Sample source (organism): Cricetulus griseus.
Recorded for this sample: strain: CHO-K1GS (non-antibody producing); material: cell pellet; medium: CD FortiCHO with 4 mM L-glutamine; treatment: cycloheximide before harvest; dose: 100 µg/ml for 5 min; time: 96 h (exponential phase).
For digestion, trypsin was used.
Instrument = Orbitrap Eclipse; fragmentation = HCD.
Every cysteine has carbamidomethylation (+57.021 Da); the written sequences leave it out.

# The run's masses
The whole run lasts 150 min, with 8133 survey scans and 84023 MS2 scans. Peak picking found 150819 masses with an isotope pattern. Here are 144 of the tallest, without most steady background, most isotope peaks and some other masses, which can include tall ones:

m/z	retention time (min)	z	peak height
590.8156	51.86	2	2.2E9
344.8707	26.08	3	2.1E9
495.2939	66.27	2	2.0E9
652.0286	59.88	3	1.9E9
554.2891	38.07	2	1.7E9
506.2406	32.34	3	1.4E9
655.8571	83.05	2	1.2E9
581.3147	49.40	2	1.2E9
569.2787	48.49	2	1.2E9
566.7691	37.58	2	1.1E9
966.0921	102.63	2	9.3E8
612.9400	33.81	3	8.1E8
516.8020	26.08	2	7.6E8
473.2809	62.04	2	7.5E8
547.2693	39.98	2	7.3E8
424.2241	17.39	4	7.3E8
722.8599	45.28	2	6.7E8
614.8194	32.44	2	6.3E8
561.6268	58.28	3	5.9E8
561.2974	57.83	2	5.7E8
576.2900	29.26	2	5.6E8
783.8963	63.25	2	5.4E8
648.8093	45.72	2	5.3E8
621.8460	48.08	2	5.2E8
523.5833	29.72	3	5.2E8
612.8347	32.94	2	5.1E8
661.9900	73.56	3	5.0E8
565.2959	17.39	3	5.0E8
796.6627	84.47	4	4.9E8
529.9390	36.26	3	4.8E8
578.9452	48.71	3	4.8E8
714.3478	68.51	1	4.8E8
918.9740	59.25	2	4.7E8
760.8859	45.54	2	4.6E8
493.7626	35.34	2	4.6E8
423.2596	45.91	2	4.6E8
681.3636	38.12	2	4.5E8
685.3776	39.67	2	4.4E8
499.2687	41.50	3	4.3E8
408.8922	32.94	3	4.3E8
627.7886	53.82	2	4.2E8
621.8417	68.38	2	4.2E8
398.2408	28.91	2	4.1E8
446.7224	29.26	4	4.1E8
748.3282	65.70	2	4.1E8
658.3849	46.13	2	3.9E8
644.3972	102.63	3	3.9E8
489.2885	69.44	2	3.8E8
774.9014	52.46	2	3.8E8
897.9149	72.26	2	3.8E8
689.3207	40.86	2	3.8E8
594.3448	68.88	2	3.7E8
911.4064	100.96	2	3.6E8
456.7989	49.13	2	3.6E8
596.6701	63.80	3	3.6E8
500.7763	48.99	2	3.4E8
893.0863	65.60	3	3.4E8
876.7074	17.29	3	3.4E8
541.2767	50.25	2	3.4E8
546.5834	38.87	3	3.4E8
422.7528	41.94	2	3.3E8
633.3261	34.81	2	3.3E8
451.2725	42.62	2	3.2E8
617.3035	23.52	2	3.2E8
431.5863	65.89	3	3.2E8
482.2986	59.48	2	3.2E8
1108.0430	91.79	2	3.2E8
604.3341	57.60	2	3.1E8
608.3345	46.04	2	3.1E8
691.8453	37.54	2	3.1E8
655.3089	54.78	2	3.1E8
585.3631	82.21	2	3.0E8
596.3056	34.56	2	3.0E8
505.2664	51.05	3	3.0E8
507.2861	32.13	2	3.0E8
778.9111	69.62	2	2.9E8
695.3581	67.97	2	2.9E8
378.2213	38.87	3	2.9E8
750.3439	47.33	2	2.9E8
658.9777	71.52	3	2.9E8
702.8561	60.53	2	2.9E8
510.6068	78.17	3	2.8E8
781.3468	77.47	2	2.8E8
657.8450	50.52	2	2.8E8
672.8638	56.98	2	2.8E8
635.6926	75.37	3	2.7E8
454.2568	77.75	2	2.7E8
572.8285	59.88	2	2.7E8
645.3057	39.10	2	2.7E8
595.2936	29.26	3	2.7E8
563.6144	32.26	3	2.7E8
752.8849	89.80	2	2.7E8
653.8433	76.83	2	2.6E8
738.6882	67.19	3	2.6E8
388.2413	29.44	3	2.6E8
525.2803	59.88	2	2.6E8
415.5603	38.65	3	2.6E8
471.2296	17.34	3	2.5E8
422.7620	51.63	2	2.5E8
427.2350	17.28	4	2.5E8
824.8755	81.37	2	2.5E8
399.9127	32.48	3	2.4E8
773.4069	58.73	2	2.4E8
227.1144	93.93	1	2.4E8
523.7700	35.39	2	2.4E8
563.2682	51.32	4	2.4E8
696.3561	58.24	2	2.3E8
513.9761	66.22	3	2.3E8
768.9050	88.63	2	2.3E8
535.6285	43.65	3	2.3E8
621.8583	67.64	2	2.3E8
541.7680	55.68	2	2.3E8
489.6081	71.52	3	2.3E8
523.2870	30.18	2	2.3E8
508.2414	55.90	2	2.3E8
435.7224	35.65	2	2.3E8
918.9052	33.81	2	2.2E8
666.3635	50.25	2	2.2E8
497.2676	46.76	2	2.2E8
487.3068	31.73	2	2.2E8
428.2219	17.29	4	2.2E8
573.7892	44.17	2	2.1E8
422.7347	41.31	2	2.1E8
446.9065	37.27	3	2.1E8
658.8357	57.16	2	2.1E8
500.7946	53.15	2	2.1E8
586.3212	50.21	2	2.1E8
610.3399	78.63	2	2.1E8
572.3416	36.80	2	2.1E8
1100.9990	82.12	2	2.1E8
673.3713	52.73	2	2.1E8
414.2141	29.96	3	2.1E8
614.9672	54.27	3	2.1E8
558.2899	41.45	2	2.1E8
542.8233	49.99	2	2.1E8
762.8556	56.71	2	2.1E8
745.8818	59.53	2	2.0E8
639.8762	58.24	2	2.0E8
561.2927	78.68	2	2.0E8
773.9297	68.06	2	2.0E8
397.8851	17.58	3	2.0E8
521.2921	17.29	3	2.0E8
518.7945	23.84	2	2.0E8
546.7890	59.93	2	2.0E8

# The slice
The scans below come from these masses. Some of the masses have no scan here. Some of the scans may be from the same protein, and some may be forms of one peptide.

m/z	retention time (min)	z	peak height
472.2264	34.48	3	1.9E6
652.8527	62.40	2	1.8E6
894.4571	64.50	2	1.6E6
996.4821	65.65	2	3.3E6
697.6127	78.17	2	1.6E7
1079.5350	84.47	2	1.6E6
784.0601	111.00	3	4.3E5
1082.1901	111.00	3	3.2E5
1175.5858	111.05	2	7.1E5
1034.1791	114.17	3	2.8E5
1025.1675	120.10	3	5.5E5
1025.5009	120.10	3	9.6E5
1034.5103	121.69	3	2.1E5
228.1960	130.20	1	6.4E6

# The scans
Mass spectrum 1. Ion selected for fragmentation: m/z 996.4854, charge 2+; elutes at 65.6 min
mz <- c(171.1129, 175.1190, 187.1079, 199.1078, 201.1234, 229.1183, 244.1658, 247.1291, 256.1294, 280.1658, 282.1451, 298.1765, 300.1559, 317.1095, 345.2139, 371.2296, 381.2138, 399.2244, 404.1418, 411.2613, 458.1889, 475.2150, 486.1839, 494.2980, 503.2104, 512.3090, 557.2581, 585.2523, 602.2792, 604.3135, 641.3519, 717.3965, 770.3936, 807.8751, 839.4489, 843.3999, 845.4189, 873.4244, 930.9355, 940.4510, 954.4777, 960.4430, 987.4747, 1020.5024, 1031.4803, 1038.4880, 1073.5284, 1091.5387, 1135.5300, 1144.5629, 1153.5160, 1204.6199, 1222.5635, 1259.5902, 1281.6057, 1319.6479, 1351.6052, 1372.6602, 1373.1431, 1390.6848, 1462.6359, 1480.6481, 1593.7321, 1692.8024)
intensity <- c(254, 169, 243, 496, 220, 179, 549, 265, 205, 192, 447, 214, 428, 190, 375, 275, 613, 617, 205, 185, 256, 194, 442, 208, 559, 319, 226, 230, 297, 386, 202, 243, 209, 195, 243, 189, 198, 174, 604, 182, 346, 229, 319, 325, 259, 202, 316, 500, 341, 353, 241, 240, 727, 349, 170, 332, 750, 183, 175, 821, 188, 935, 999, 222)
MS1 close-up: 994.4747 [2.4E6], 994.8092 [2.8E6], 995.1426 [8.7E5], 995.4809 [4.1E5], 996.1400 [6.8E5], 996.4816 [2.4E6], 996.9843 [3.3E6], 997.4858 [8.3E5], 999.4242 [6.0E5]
ID: TPTVLEESDSTDIMQTPK [0.90]
From: Proliferation marker protein Ki-67 isoform X4 (Mki67, A0A9J7JL39)
Explained peaks: 171.1129 a2 | 199.1078 b2 | 201.1234 int. TV | 229.1183 int. DI | 244.1658 y2 | 280.1658 int. PTV-H2O | 282.1451 b3-H2O | 298.1765 int. PTV | 300.1559 b3 | 345.2139 y3 | 371.2296 a4 | 381.2138 b4-H2O | 399.2244 b4 | 411.2613 int. PTVL | 494.2980 b5-H2O | 512.3090 b5 | 604.3135 y5 | 641.3519 b6 | 717.3965 y6 | 770.3936 b7 | 987.4747 precursor-H2O^2+ | 1020.5024 y9 | 1135.5300 y10 | 1222.5635 y11 | 1351.6052 y12 | 1462.6359 y13-H2O | 1480.6481 y13 | 1593.7321 y14 | 1692.8024 y15

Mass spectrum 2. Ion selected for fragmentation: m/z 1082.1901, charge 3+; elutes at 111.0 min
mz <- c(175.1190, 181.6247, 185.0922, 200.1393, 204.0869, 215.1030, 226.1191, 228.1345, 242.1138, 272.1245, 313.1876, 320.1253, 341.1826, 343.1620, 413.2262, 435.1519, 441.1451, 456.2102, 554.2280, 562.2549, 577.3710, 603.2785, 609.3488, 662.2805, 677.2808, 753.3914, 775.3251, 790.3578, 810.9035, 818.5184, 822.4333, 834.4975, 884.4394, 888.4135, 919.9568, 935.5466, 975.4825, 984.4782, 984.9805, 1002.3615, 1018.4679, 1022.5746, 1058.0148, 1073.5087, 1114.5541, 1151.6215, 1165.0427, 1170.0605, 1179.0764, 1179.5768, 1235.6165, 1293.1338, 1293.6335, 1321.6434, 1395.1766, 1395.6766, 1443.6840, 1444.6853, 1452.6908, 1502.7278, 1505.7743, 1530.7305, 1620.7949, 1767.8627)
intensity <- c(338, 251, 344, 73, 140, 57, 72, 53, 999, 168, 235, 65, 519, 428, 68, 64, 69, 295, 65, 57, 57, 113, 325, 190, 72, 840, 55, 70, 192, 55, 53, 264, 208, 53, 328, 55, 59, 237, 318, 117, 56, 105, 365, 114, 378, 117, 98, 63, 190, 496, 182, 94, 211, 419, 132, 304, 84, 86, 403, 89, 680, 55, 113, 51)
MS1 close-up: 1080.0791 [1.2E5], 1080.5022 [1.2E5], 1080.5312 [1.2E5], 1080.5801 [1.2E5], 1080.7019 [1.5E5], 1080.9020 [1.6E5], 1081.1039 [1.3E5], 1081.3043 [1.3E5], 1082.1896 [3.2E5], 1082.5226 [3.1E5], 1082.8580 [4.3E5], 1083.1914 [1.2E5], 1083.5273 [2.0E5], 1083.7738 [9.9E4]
ID: (+42.01)-AAGVDFGDLELFEAFDPQEESTPKPVHTR [0.99]
From: Zinc finger CCHC domain-containing protein 8 (Zcchc8, G3H270)
Explained peaks: 175.1190 y1 | 185.0922 b2 | 215.1030 int. VD | 226.1191 int. PQ | 228.1345 int. AGV | 242.1138 b3 | 272.1245 int. GVD | 313.1876 a4 | 320.1253 int. DFG | 341.1826 b4 | 343.1620 int. AGVD | 413.2262 y3 | 435.1519 int. DFGD | 456.2102 b5 | 603.2785 b6 | 609.3488 y5 | 753.3914 y13^2+ | 775.3251 b8 | 810.9035 y14^2+ | 834.4975 y7 | 884.4394 y15^2+ | 888.4135 b9 | 919.9568 y16^2+ | 935.5466 y8 | 984.4782 y17^2+ | 984.9805 y17^2+ isotope | 1022.5746 y9 | 1058.0148 y18^2+ | 1114.5541 y19^2+ | 1151.6215 y10 | 1170.0605 y20-H2O^2+ | 1179.0764 y20^2+ | 1179.5768 y20^2+ isotope | 1235.6165 y21^2+ | 1293.1338 y22^2+ | 1293.6335 y22^2+ isotope | 1321.6434 y23^2+ | 1395.1766 y24^2+ | 1395.6766 y24^2+ isotope | 1443.6840 y25-H2O^2+ | 1452.6908 y25^2+ | 1505.7743 y13 | 1530.7305 y27^2+ | 1620.7949 y14 | 1767.8627 y15

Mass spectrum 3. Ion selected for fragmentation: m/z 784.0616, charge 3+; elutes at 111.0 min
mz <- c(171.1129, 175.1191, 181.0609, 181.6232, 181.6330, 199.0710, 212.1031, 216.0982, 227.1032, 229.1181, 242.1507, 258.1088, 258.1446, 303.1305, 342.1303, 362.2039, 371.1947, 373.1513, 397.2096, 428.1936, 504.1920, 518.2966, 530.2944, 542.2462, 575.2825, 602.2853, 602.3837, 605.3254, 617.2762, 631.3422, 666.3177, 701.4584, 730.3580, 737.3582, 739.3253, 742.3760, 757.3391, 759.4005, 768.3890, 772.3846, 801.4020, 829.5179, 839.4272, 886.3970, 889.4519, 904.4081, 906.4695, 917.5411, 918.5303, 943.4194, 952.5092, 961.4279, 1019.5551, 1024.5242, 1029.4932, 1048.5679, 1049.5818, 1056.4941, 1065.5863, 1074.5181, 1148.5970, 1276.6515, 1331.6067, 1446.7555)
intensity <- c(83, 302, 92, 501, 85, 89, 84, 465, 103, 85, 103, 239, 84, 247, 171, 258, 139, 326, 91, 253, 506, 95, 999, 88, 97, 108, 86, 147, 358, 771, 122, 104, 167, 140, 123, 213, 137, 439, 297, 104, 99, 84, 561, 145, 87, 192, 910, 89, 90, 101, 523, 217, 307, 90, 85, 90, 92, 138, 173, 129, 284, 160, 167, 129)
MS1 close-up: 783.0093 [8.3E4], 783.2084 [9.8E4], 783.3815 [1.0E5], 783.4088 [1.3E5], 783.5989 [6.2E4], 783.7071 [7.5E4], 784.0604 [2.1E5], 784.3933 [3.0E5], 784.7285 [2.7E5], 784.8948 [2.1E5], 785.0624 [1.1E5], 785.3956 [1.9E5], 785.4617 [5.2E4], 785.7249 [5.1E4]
ID: SQSPEDLFGLQELFQTPASQK [0.99]
From: Proliferation marker protein Ki-67 isoform X4 (Mki67, A0A9J7JL39)
Explained peaks: 171.1129 int. GL | 199.0710 b2-NH3 | 216.0982 b2 | 227.1032 int. PE | 229.1181 int. DL | 242.1507 int. LQ | 258.1088 int. QE | 258.1446 y2-NH3 | 303.1305 b3 | 342.1303 int. PED | 362.2039 y3 | 371.1947 y7-H2O^2+ | 530.2944 y5 | 602.2853 int. PEDLF | 631.3422 y6 | 739.3253 b7-H2O | 742.3760 y7-NH3 | 757.3391 b7 | 759.4005 y7 | 886.3970 b8-H2O | 904.4081 b8 | 906.4695 y8 | 943.4194 b9-H2O | 961.4279 b9 | 1019.5551 y9 | 1024.5242 y18^2+ | 1056.4941 b10-H2O | 1074.5181 b10 | 1148.5970 y10 | 1276.6515 y11 | 1331.6067 b12 | 1446.7555 y13

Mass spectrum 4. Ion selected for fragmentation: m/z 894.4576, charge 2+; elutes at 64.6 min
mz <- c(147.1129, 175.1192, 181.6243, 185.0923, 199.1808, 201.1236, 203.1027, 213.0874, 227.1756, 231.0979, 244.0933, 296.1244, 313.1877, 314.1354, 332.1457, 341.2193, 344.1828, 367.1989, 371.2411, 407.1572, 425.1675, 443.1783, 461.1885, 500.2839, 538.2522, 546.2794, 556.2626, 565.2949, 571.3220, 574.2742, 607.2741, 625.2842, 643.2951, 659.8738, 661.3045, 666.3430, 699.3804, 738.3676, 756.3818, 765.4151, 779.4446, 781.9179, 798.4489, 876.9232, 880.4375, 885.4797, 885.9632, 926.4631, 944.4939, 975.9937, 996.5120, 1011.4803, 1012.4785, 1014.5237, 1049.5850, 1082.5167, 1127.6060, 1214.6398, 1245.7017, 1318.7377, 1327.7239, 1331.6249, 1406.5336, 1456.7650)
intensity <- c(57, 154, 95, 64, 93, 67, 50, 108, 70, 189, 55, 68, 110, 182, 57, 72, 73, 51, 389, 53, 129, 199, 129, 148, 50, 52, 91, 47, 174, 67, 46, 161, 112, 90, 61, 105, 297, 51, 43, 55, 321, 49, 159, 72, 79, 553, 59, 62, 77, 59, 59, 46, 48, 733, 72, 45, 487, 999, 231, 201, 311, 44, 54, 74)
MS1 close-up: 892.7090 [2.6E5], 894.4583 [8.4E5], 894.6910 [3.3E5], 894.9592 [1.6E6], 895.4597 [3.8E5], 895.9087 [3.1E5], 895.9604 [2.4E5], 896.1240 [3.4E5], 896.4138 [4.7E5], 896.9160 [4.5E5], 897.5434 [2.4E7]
ID: ETTELSLESVQAEPVR [0.99]
From: Proliferation marker protein Ki-67 isoform X4 (Mki67, A0A9J7JL39)
Explained peaks: 175.1192 y1 | 201.1236 int. LS | 203.1027 a2 | 213.0874 b2-H2O | 231.0979 b2 | 314.1354 b3-H2O | 332.1457 b3 | 344.1828 int. TEL | 371.2411 y3 | 443.1783 b4-H2O | 461.1885 b4 | 500.2839 y4 | 546.2794 a5 | 556.2626 b5-H2O | 571.3220 y5 | 574.2742 b5 | 643.2951 b6-H2O | 661.3045 b6 | 699.3804 y6 | 756.3818 b7-H2O | 798.4489 y7 | 885.4797 y8 | 996.5120 y9-H2O | 1014.5237 y9 | 1127.6060 y10 | 1214.6398 y11 | 1327.7239 y12 | 1456.7650 y13

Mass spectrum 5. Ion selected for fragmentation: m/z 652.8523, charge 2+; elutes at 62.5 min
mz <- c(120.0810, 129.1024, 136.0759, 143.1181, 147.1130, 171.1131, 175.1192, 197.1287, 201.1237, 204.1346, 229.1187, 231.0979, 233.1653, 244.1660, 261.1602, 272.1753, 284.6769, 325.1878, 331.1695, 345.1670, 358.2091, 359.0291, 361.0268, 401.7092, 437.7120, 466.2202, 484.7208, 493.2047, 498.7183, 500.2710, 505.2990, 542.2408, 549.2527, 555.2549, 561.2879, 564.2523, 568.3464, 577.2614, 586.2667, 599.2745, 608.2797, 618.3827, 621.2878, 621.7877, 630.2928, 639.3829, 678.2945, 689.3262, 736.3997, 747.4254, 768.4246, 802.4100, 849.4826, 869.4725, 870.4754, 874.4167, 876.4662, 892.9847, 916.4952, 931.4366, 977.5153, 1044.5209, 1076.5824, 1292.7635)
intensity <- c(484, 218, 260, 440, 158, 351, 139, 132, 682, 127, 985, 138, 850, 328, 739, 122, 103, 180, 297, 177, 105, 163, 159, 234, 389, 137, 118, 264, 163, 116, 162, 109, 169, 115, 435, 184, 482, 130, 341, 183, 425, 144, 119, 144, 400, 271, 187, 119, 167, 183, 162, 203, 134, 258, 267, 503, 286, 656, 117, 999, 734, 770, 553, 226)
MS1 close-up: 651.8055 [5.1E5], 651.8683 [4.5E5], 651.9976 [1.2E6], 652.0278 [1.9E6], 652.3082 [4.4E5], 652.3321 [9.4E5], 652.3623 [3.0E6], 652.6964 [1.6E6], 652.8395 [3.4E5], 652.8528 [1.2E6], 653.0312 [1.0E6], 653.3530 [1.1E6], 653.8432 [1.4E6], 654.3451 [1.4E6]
ID: VEVTEELSTLGK [0.99]
From: Proliferation marker protein Ki-67 isoform X4 (Mki67, A0A9J7JL39)
Explained peaks: 129.1024 y1-H2O | 147.1130 y1 | 201.1237 a2 | 204.1346 y2 | 229.1187 b2 | 505.2990 y5 | 618.3827 y6 | 747.4254 y7 | 876.4662 y8 | 977.5153 y9 | 1076.5824 y10
Another precursor seems to contribute: VAPEEHPVLLTEAPLNPK [z=3] - 171.1131 b2 | 244.1660 y2 | 358.2091 y3 | 568.3464 y5 | 639.3829 y6 | 768.4246 y7 | 869.4725 y8

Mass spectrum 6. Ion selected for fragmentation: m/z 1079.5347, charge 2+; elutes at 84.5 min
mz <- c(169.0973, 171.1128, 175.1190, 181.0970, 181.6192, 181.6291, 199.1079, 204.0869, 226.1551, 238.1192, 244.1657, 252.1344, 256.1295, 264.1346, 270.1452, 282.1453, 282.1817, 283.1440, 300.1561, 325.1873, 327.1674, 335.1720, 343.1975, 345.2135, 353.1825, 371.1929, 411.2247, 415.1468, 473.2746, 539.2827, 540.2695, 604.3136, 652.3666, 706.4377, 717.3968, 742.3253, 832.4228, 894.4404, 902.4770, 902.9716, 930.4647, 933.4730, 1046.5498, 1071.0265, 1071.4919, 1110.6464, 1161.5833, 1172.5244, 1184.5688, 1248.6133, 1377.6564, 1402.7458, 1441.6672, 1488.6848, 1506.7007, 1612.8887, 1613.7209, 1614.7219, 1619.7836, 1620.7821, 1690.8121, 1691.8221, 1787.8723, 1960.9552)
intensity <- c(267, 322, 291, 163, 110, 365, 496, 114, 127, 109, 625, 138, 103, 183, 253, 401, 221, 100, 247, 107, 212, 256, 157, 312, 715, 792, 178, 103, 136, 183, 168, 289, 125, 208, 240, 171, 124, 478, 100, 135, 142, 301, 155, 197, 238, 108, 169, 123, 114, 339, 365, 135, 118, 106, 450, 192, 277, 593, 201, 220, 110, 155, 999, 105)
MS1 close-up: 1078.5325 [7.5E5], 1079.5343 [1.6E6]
ID: TPTAPALEESDITDIMQTPK [0.99]
From: Proliferation marker protein Ki-67 isoform X4 (Mki67, A0A9J7JL39)
Explained peaks: 169.0973 int. AP | 171.1128 a2 | 181.0970 b2-H2O | 199.1079 b2 | 226.1551 y2-H2O | 244.1657 y2 | 252.1344 int. PTA-H2O | 270.1452 int. PTA | 282.1453 b3-H2O | 282.1817 int. PAL | 300.1561 b3 | 327.1674 int. QTP | 343.1975 a4 | 345.2135 y3 | 353.1825 b4-H2O | 371.1929 b4 | 411.2247 int. PALE | 473.2746 y4 | 539.2827 b6 | 540.2695 int. PALEE | 604.3136 y5 | 652.3666 b7 | 717.3968 y6 | 832.4228 y7 | 894.4404 y16^2+ | 933.4730 y8 | 1046.5498 y9 | 1071.0265 precursor-NH3^2+ | 1161.5833 y10 | 1248.6133 y11 | 1377.6564 y12 | 1441.6672 b14 | 1488.6848 y13-H2O | 1506.7007 y13 | 1619.7836 y14 | 1620.7821 y14 isotope | 1690.8121 y15 | 1691.8221 y15 isotope | 1787.8723 y16

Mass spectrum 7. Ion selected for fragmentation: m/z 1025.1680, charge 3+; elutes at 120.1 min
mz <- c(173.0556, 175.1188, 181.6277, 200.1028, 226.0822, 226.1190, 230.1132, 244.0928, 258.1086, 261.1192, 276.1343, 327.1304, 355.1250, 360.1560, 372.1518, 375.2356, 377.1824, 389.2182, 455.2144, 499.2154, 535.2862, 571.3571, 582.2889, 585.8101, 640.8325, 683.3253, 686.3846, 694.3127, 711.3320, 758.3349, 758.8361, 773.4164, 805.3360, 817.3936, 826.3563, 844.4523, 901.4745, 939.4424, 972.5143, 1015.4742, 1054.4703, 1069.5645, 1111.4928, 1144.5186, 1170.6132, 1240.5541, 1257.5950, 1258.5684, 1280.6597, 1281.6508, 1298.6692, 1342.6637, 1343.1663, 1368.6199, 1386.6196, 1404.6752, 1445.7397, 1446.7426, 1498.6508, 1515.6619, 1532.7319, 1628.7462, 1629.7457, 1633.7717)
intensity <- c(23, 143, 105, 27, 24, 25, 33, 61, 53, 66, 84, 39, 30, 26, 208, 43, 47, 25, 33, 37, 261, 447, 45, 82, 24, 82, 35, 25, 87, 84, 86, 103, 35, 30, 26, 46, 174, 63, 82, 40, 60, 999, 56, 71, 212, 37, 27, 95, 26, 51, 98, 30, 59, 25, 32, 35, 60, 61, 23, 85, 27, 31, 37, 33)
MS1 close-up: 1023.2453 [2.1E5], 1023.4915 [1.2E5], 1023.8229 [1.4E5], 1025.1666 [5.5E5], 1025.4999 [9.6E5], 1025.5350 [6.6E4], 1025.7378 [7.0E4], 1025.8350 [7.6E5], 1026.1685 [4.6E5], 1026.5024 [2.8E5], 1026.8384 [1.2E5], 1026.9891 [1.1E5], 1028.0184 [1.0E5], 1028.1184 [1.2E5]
ID: N(+0.98)GAQPLEDLDGFQELFQTPAGASDPVTVR [0.98]
From: Proliferation marker protein Ki-67 isoform X4 (Mki67, A0A9J7JL39)
Explained peaks: 173.0556 b2 | 175.1188 y1 | 200.1028 int. AQ | 226.0822 b3-H2O | 226.1190 int. QP | 230.1132 int. QT | 244.0928 b3 | 258.1086 int. QE | 276.1343 int. FQ | 355.1250 b4-NH3 | 372.1518 b4 | 375.2356 y3 | 377.1824 int. FQT | 389.2182 int. LFQ | 455.2144 int. PLED | 499.2154 int. PAGASD | 535.2862 y11^2+ | 571.3571 y5 | 582.2889 b6 | 585.8101 y12^2+ | 640.8325 y13-H2O^2+ | 683.3253 int. PLEDLD | 686.3846 y6 | 711.3320 b7 | 773.4164 y7 | 826.3563 b8 | 844.4523 y8 | 901.4745 y9 | 939.4424 b9 | 972.5143 y10 | 1054.4703 b10 | 1069.5645 y11 | 1111.4928 b11 | 1170.6132 y12 | 1240.5541 b12-H2O | 1258.5684 b12 | 1280.6597 y13-H2O | 1281.6508 y13-NH3 | 1298.6692 y13 | 1342.6637 y25-H2O^2+ | 1343.1663 y25-NH3^2+ | 1368.6199 b13-H2O | 1386.6196 b13 | 1445.7397 y14 | 1446.7426 y14 isotope | 1515.6619 b14 | 1628.7462 b15 | 1629.7457 b15 isotope

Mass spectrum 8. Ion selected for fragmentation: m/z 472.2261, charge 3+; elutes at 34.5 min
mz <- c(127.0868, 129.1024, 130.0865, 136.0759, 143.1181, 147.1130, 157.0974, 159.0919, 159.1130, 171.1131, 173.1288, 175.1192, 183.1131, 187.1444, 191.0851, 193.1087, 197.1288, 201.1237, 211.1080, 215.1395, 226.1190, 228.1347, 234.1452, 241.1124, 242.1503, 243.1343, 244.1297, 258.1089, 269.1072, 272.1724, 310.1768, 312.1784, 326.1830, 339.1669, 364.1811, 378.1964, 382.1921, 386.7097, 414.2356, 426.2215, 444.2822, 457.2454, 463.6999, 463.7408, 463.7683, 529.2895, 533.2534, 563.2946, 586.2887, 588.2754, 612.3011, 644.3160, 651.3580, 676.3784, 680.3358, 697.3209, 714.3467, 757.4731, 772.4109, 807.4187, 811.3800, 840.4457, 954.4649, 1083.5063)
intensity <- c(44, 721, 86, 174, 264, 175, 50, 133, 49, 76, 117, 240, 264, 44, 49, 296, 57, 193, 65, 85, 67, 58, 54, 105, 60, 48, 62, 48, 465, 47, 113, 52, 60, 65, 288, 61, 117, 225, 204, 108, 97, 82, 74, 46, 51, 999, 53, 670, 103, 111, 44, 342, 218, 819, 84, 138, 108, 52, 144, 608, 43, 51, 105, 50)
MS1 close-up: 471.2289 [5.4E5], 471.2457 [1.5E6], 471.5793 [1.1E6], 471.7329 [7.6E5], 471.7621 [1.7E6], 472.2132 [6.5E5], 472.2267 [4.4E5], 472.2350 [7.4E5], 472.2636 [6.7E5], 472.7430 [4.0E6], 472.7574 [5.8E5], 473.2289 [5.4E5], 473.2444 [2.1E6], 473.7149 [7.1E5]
ID: MSLESSEPEHIR [0.90]
From: Proliferation marker protein Ki-67 isoform X4 (Mki67, A0A9J7JL39)
Explained peaks: 175.1192 y1 | 191.0851 a2 | 326.1830 y5^2+ | 382.1921 y6-NH3^2+ | 533.2534 y9-H2O^2+ | 651.3580 y5 | 954.4649 y8 | 1083.5063 y9

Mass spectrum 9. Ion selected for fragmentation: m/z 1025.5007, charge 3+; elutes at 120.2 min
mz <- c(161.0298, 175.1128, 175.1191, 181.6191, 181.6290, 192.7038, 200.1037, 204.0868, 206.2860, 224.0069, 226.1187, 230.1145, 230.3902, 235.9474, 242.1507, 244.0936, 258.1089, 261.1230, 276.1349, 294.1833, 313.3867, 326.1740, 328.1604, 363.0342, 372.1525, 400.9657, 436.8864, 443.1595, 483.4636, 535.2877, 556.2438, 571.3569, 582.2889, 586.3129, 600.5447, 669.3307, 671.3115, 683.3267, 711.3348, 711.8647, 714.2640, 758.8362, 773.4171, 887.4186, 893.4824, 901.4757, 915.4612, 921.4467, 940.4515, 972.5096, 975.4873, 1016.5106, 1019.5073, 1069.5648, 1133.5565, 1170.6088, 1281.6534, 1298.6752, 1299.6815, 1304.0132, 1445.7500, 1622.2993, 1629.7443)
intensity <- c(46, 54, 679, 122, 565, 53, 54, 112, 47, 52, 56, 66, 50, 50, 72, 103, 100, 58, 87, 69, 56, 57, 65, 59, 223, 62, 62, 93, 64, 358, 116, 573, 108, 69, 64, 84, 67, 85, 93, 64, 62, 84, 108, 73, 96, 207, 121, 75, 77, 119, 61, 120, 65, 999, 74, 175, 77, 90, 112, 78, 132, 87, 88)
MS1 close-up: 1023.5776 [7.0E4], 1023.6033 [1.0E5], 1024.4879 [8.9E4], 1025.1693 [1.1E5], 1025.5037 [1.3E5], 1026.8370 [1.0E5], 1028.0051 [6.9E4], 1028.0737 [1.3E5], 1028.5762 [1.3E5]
ID: N(+0.98)GAQPLEDLDGFQELFQTPAGASDPVTVR with an M+1 precursor [0.90]
From: Proliferation marker protein Ki-67 isoform X4 (Mki67, A0A9J7JL39)
Explained peaks: 175.1191 y1 | 200.1037 int. AQ | 226.1187 int. QP | 230.1145 int. QT | 244.0936 b3 | 258.1089 int. QE | 276.1349 int. FQ | 372.1525 b4 | 535.2877 y11^2+ | 571.3569 y5 | 582.2889 b6 | 683.3267 int. PLEDLD | 711.3348 b7 | 773.4171 y7 | 901.4757 y9 | 972.5096 y10 | 1069.5648 y11 | 1170.6088 y12 | 1281.6534 y13-NH3 | 1298.6752 y13 | 1299.6815 y13 isotope | 1445.7500 y14

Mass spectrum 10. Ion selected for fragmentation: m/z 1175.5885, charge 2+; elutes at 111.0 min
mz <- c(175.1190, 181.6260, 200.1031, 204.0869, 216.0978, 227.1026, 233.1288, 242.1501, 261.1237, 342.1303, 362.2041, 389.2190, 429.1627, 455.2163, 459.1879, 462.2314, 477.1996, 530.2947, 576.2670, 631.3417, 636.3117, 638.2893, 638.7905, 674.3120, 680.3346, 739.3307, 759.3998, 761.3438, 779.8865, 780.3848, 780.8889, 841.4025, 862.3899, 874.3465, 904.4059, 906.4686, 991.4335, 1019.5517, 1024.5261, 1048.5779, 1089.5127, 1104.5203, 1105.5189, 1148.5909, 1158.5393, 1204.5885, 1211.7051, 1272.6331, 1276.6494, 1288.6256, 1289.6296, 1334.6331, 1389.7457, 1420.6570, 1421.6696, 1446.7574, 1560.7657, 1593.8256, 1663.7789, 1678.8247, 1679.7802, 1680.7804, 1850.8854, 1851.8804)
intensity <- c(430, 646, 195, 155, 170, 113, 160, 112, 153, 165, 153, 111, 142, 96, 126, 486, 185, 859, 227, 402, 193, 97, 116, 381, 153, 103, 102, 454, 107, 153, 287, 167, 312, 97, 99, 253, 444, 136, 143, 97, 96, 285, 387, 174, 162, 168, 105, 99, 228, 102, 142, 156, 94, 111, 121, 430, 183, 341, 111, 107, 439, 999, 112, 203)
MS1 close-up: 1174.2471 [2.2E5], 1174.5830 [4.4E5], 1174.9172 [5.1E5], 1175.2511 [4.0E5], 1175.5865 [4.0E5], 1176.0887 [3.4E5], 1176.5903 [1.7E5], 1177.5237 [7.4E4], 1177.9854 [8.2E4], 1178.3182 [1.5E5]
The same neutral mass as scan 3, at another charge and at about the same time. Shared peaks include scan 3's y6, y7, y8, y9, y10, y11, y13 and y18^2+.
ID: SQSPEDLFGLQELFQTPASQK [0.99]
From: Proliferation marker protein Ki-67 isoform X4 (Mki67, A0A9J7JL39)
Explained peaks: 216.0978 b2 | 342.1303 int. PED | 362.2041 y3 | 389.2190 int. LFQ | 429.1627 int. SPED | 455.2163 int. PEDL | 530.2947 y5 | 631.3417 y6 | 739.3307 b7-H2O | 759.3998 y7 | 904.4059 b8 | 906.4686 y8 | 1019.5517 y9 | 1024.5261 y18^2+ | 1148.5909 y10 | 1276.6494 y11 | 1389.7457 y12 | 1446.7574 y13 | 1593.8256 y14

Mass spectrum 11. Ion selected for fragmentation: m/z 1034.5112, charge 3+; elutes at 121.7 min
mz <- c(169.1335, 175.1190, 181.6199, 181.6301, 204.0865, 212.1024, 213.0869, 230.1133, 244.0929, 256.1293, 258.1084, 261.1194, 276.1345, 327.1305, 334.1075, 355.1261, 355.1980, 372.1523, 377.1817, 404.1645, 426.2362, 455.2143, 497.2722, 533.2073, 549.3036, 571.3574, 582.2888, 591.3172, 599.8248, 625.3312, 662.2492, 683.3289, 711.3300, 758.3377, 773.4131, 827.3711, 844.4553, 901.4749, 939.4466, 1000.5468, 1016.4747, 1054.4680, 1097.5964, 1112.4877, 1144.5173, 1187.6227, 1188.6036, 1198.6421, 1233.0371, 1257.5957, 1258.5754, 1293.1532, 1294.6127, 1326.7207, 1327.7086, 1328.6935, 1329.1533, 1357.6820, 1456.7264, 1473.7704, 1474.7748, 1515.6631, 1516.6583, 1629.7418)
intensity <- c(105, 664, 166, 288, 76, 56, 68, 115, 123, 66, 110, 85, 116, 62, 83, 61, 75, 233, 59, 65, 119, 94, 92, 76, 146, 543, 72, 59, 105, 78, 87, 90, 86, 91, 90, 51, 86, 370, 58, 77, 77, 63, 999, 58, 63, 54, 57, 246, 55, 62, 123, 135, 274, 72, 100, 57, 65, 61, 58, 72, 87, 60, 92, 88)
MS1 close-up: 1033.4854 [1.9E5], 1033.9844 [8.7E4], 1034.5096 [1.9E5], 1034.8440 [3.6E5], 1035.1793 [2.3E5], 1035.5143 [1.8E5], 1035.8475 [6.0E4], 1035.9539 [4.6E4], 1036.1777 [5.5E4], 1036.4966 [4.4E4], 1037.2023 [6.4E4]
ID: N(+0.98)GAQPLEDLDGFQELFQTPVGASDPVTVR [0.95]
From: Proliferation marker protein Ki-67 isoform X4 (Mki67, A0A9J7JL39)
Explained peaks: 175.1190 y1 | 212.1024 int. QT-H2O | 213.0869 int. DP | 230.1133 int. QT | 244.0929 b3 | 258.1084 int. QE | 276.1345 int. FQ | 355.1261 b4-NH3 | 355.1980 int. TPVG | 372.1523 b4 | 377.1817 int. FQT | 426.2362 int. QTPV | 455.2143 int. PLED | 549.3036 y11^2+ | 571.3574 y5 | 582.2888 b6 | 591.3172 y12-NH3^2+ | 599.8248 y12^2+ | 683.3289 int. PLEDLD | 711.3300 b7 | 773.4131 y7 | 844.4553 y8 | 901.4749 y9 | 939.4466 b9 | 1000.5468 y10 | 1054.4680 b10 | 1097.5964 y11 | 1198.6421 y12 | 1473.7704 y14 | 1474.7748 y14 isotope | 1515.6631 b14 | 1516.6583 b14 isotope

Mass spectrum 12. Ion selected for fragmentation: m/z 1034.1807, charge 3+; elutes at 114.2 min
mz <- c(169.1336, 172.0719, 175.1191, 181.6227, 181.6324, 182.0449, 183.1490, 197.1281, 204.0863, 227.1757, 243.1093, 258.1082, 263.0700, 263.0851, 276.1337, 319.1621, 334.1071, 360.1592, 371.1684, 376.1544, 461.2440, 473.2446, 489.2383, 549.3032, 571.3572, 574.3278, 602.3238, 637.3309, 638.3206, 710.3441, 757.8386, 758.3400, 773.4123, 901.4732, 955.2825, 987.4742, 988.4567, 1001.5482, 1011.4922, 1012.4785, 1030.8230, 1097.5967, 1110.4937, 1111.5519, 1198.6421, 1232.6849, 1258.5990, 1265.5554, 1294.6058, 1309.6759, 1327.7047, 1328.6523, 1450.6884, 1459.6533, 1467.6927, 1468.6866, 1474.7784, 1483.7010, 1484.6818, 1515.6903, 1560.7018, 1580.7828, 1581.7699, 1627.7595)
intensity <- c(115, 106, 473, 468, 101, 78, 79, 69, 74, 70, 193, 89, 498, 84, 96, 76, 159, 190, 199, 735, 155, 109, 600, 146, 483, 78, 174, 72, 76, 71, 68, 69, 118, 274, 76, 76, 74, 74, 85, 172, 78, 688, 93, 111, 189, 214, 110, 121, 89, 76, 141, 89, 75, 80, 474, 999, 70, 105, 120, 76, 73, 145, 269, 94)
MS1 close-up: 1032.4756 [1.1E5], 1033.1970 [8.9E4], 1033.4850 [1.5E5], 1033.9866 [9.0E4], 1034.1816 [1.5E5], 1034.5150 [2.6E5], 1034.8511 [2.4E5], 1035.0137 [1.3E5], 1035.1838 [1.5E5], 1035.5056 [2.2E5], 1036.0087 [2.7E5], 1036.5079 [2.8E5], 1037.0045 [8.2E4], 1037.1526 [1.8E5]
Compared with scan 11, this peptide measures about 0.99 Da lighter. Recurring here: scan 11's y1, y5, y7, y9, y11, y11^2+ and y12. Moved by the same mass: that scan's b4 to 371.1684, b7 to 710.3441.
ID: NGAQPLEDLDGFQELFQTPVGASDPVTVR [0.90]
From: Proliferation marker protein Ki-67 isoform X4 (Mki67, A0A9J7JL39)
Explained peaks: 172.0719 b2 | 175.1191 y1 | 243.1093 b3 | 371.1684 b4 | 549.3032 y11^2+ | 571.3572 y5 | 710.3441 b7 | 773.4123 y7 | 901.4732 y9 | 1097.5967 y11 | 1198.6421 y12 | 1309.6759 y13-NH3 | 1627.7595 b15

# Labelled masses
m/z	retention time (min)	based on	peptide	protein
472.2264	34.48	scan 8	MSLESSEPEHIR	Mki67
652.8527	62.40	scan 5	VEVTEELSTLGK	Mki67
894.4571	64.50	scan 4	ETTELSLESVQAEPVR	Mki67
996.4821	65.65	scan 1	TPTVLEESDSTDIMQTPK	Mki67
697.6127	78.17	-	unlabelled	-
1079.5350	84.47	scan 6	TPTAPALEESDITDIMQTPK	Mki67
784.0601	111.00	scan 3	SQSPEDLFGLQELFQTPASQK	Mki67
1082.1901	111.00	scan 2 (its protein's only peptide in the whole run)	(+42.01)-AAGVDFGDLELFEAFDPQEESTPKPVHTR	Zcchc8 (rests on one peptide)
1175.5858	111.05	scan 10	SQSPEDLFGLQELFQTPASQK	Mki67
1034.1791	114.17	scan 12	NGAQPLEDLDGFQELFQTPVGASDPVTVR	Mki67
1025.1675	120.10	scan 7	N(+0.98)GAQPLEDLDGFQELFQTPAGASDPVTVR	Mki67
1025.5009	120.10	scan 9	N(+0.98)GAQPLEDLDGFQELFQTPAGASDPVTVR with an M+1 precursor	Mki67
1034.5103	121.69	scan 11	N(+0.98)GAQPLEDLDGFQELFQTPVGASDPVTVR	Mki67
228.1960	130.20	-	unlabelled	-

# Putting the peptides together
- Scans 1, 3, 4, 5, 6, 7, 8, 9, 10, 11 and 12: 8 peptides of Proliferation marker protein Ki-67 isoform X4 (Mki67, A0A9J7JL39). These scans cover residues 2181-2201, 2212-2223, 2261-2280, 2301-2329, 2383-2400, 2450-2465, 2481-2492 and 2543-2571 of its 3583 residues.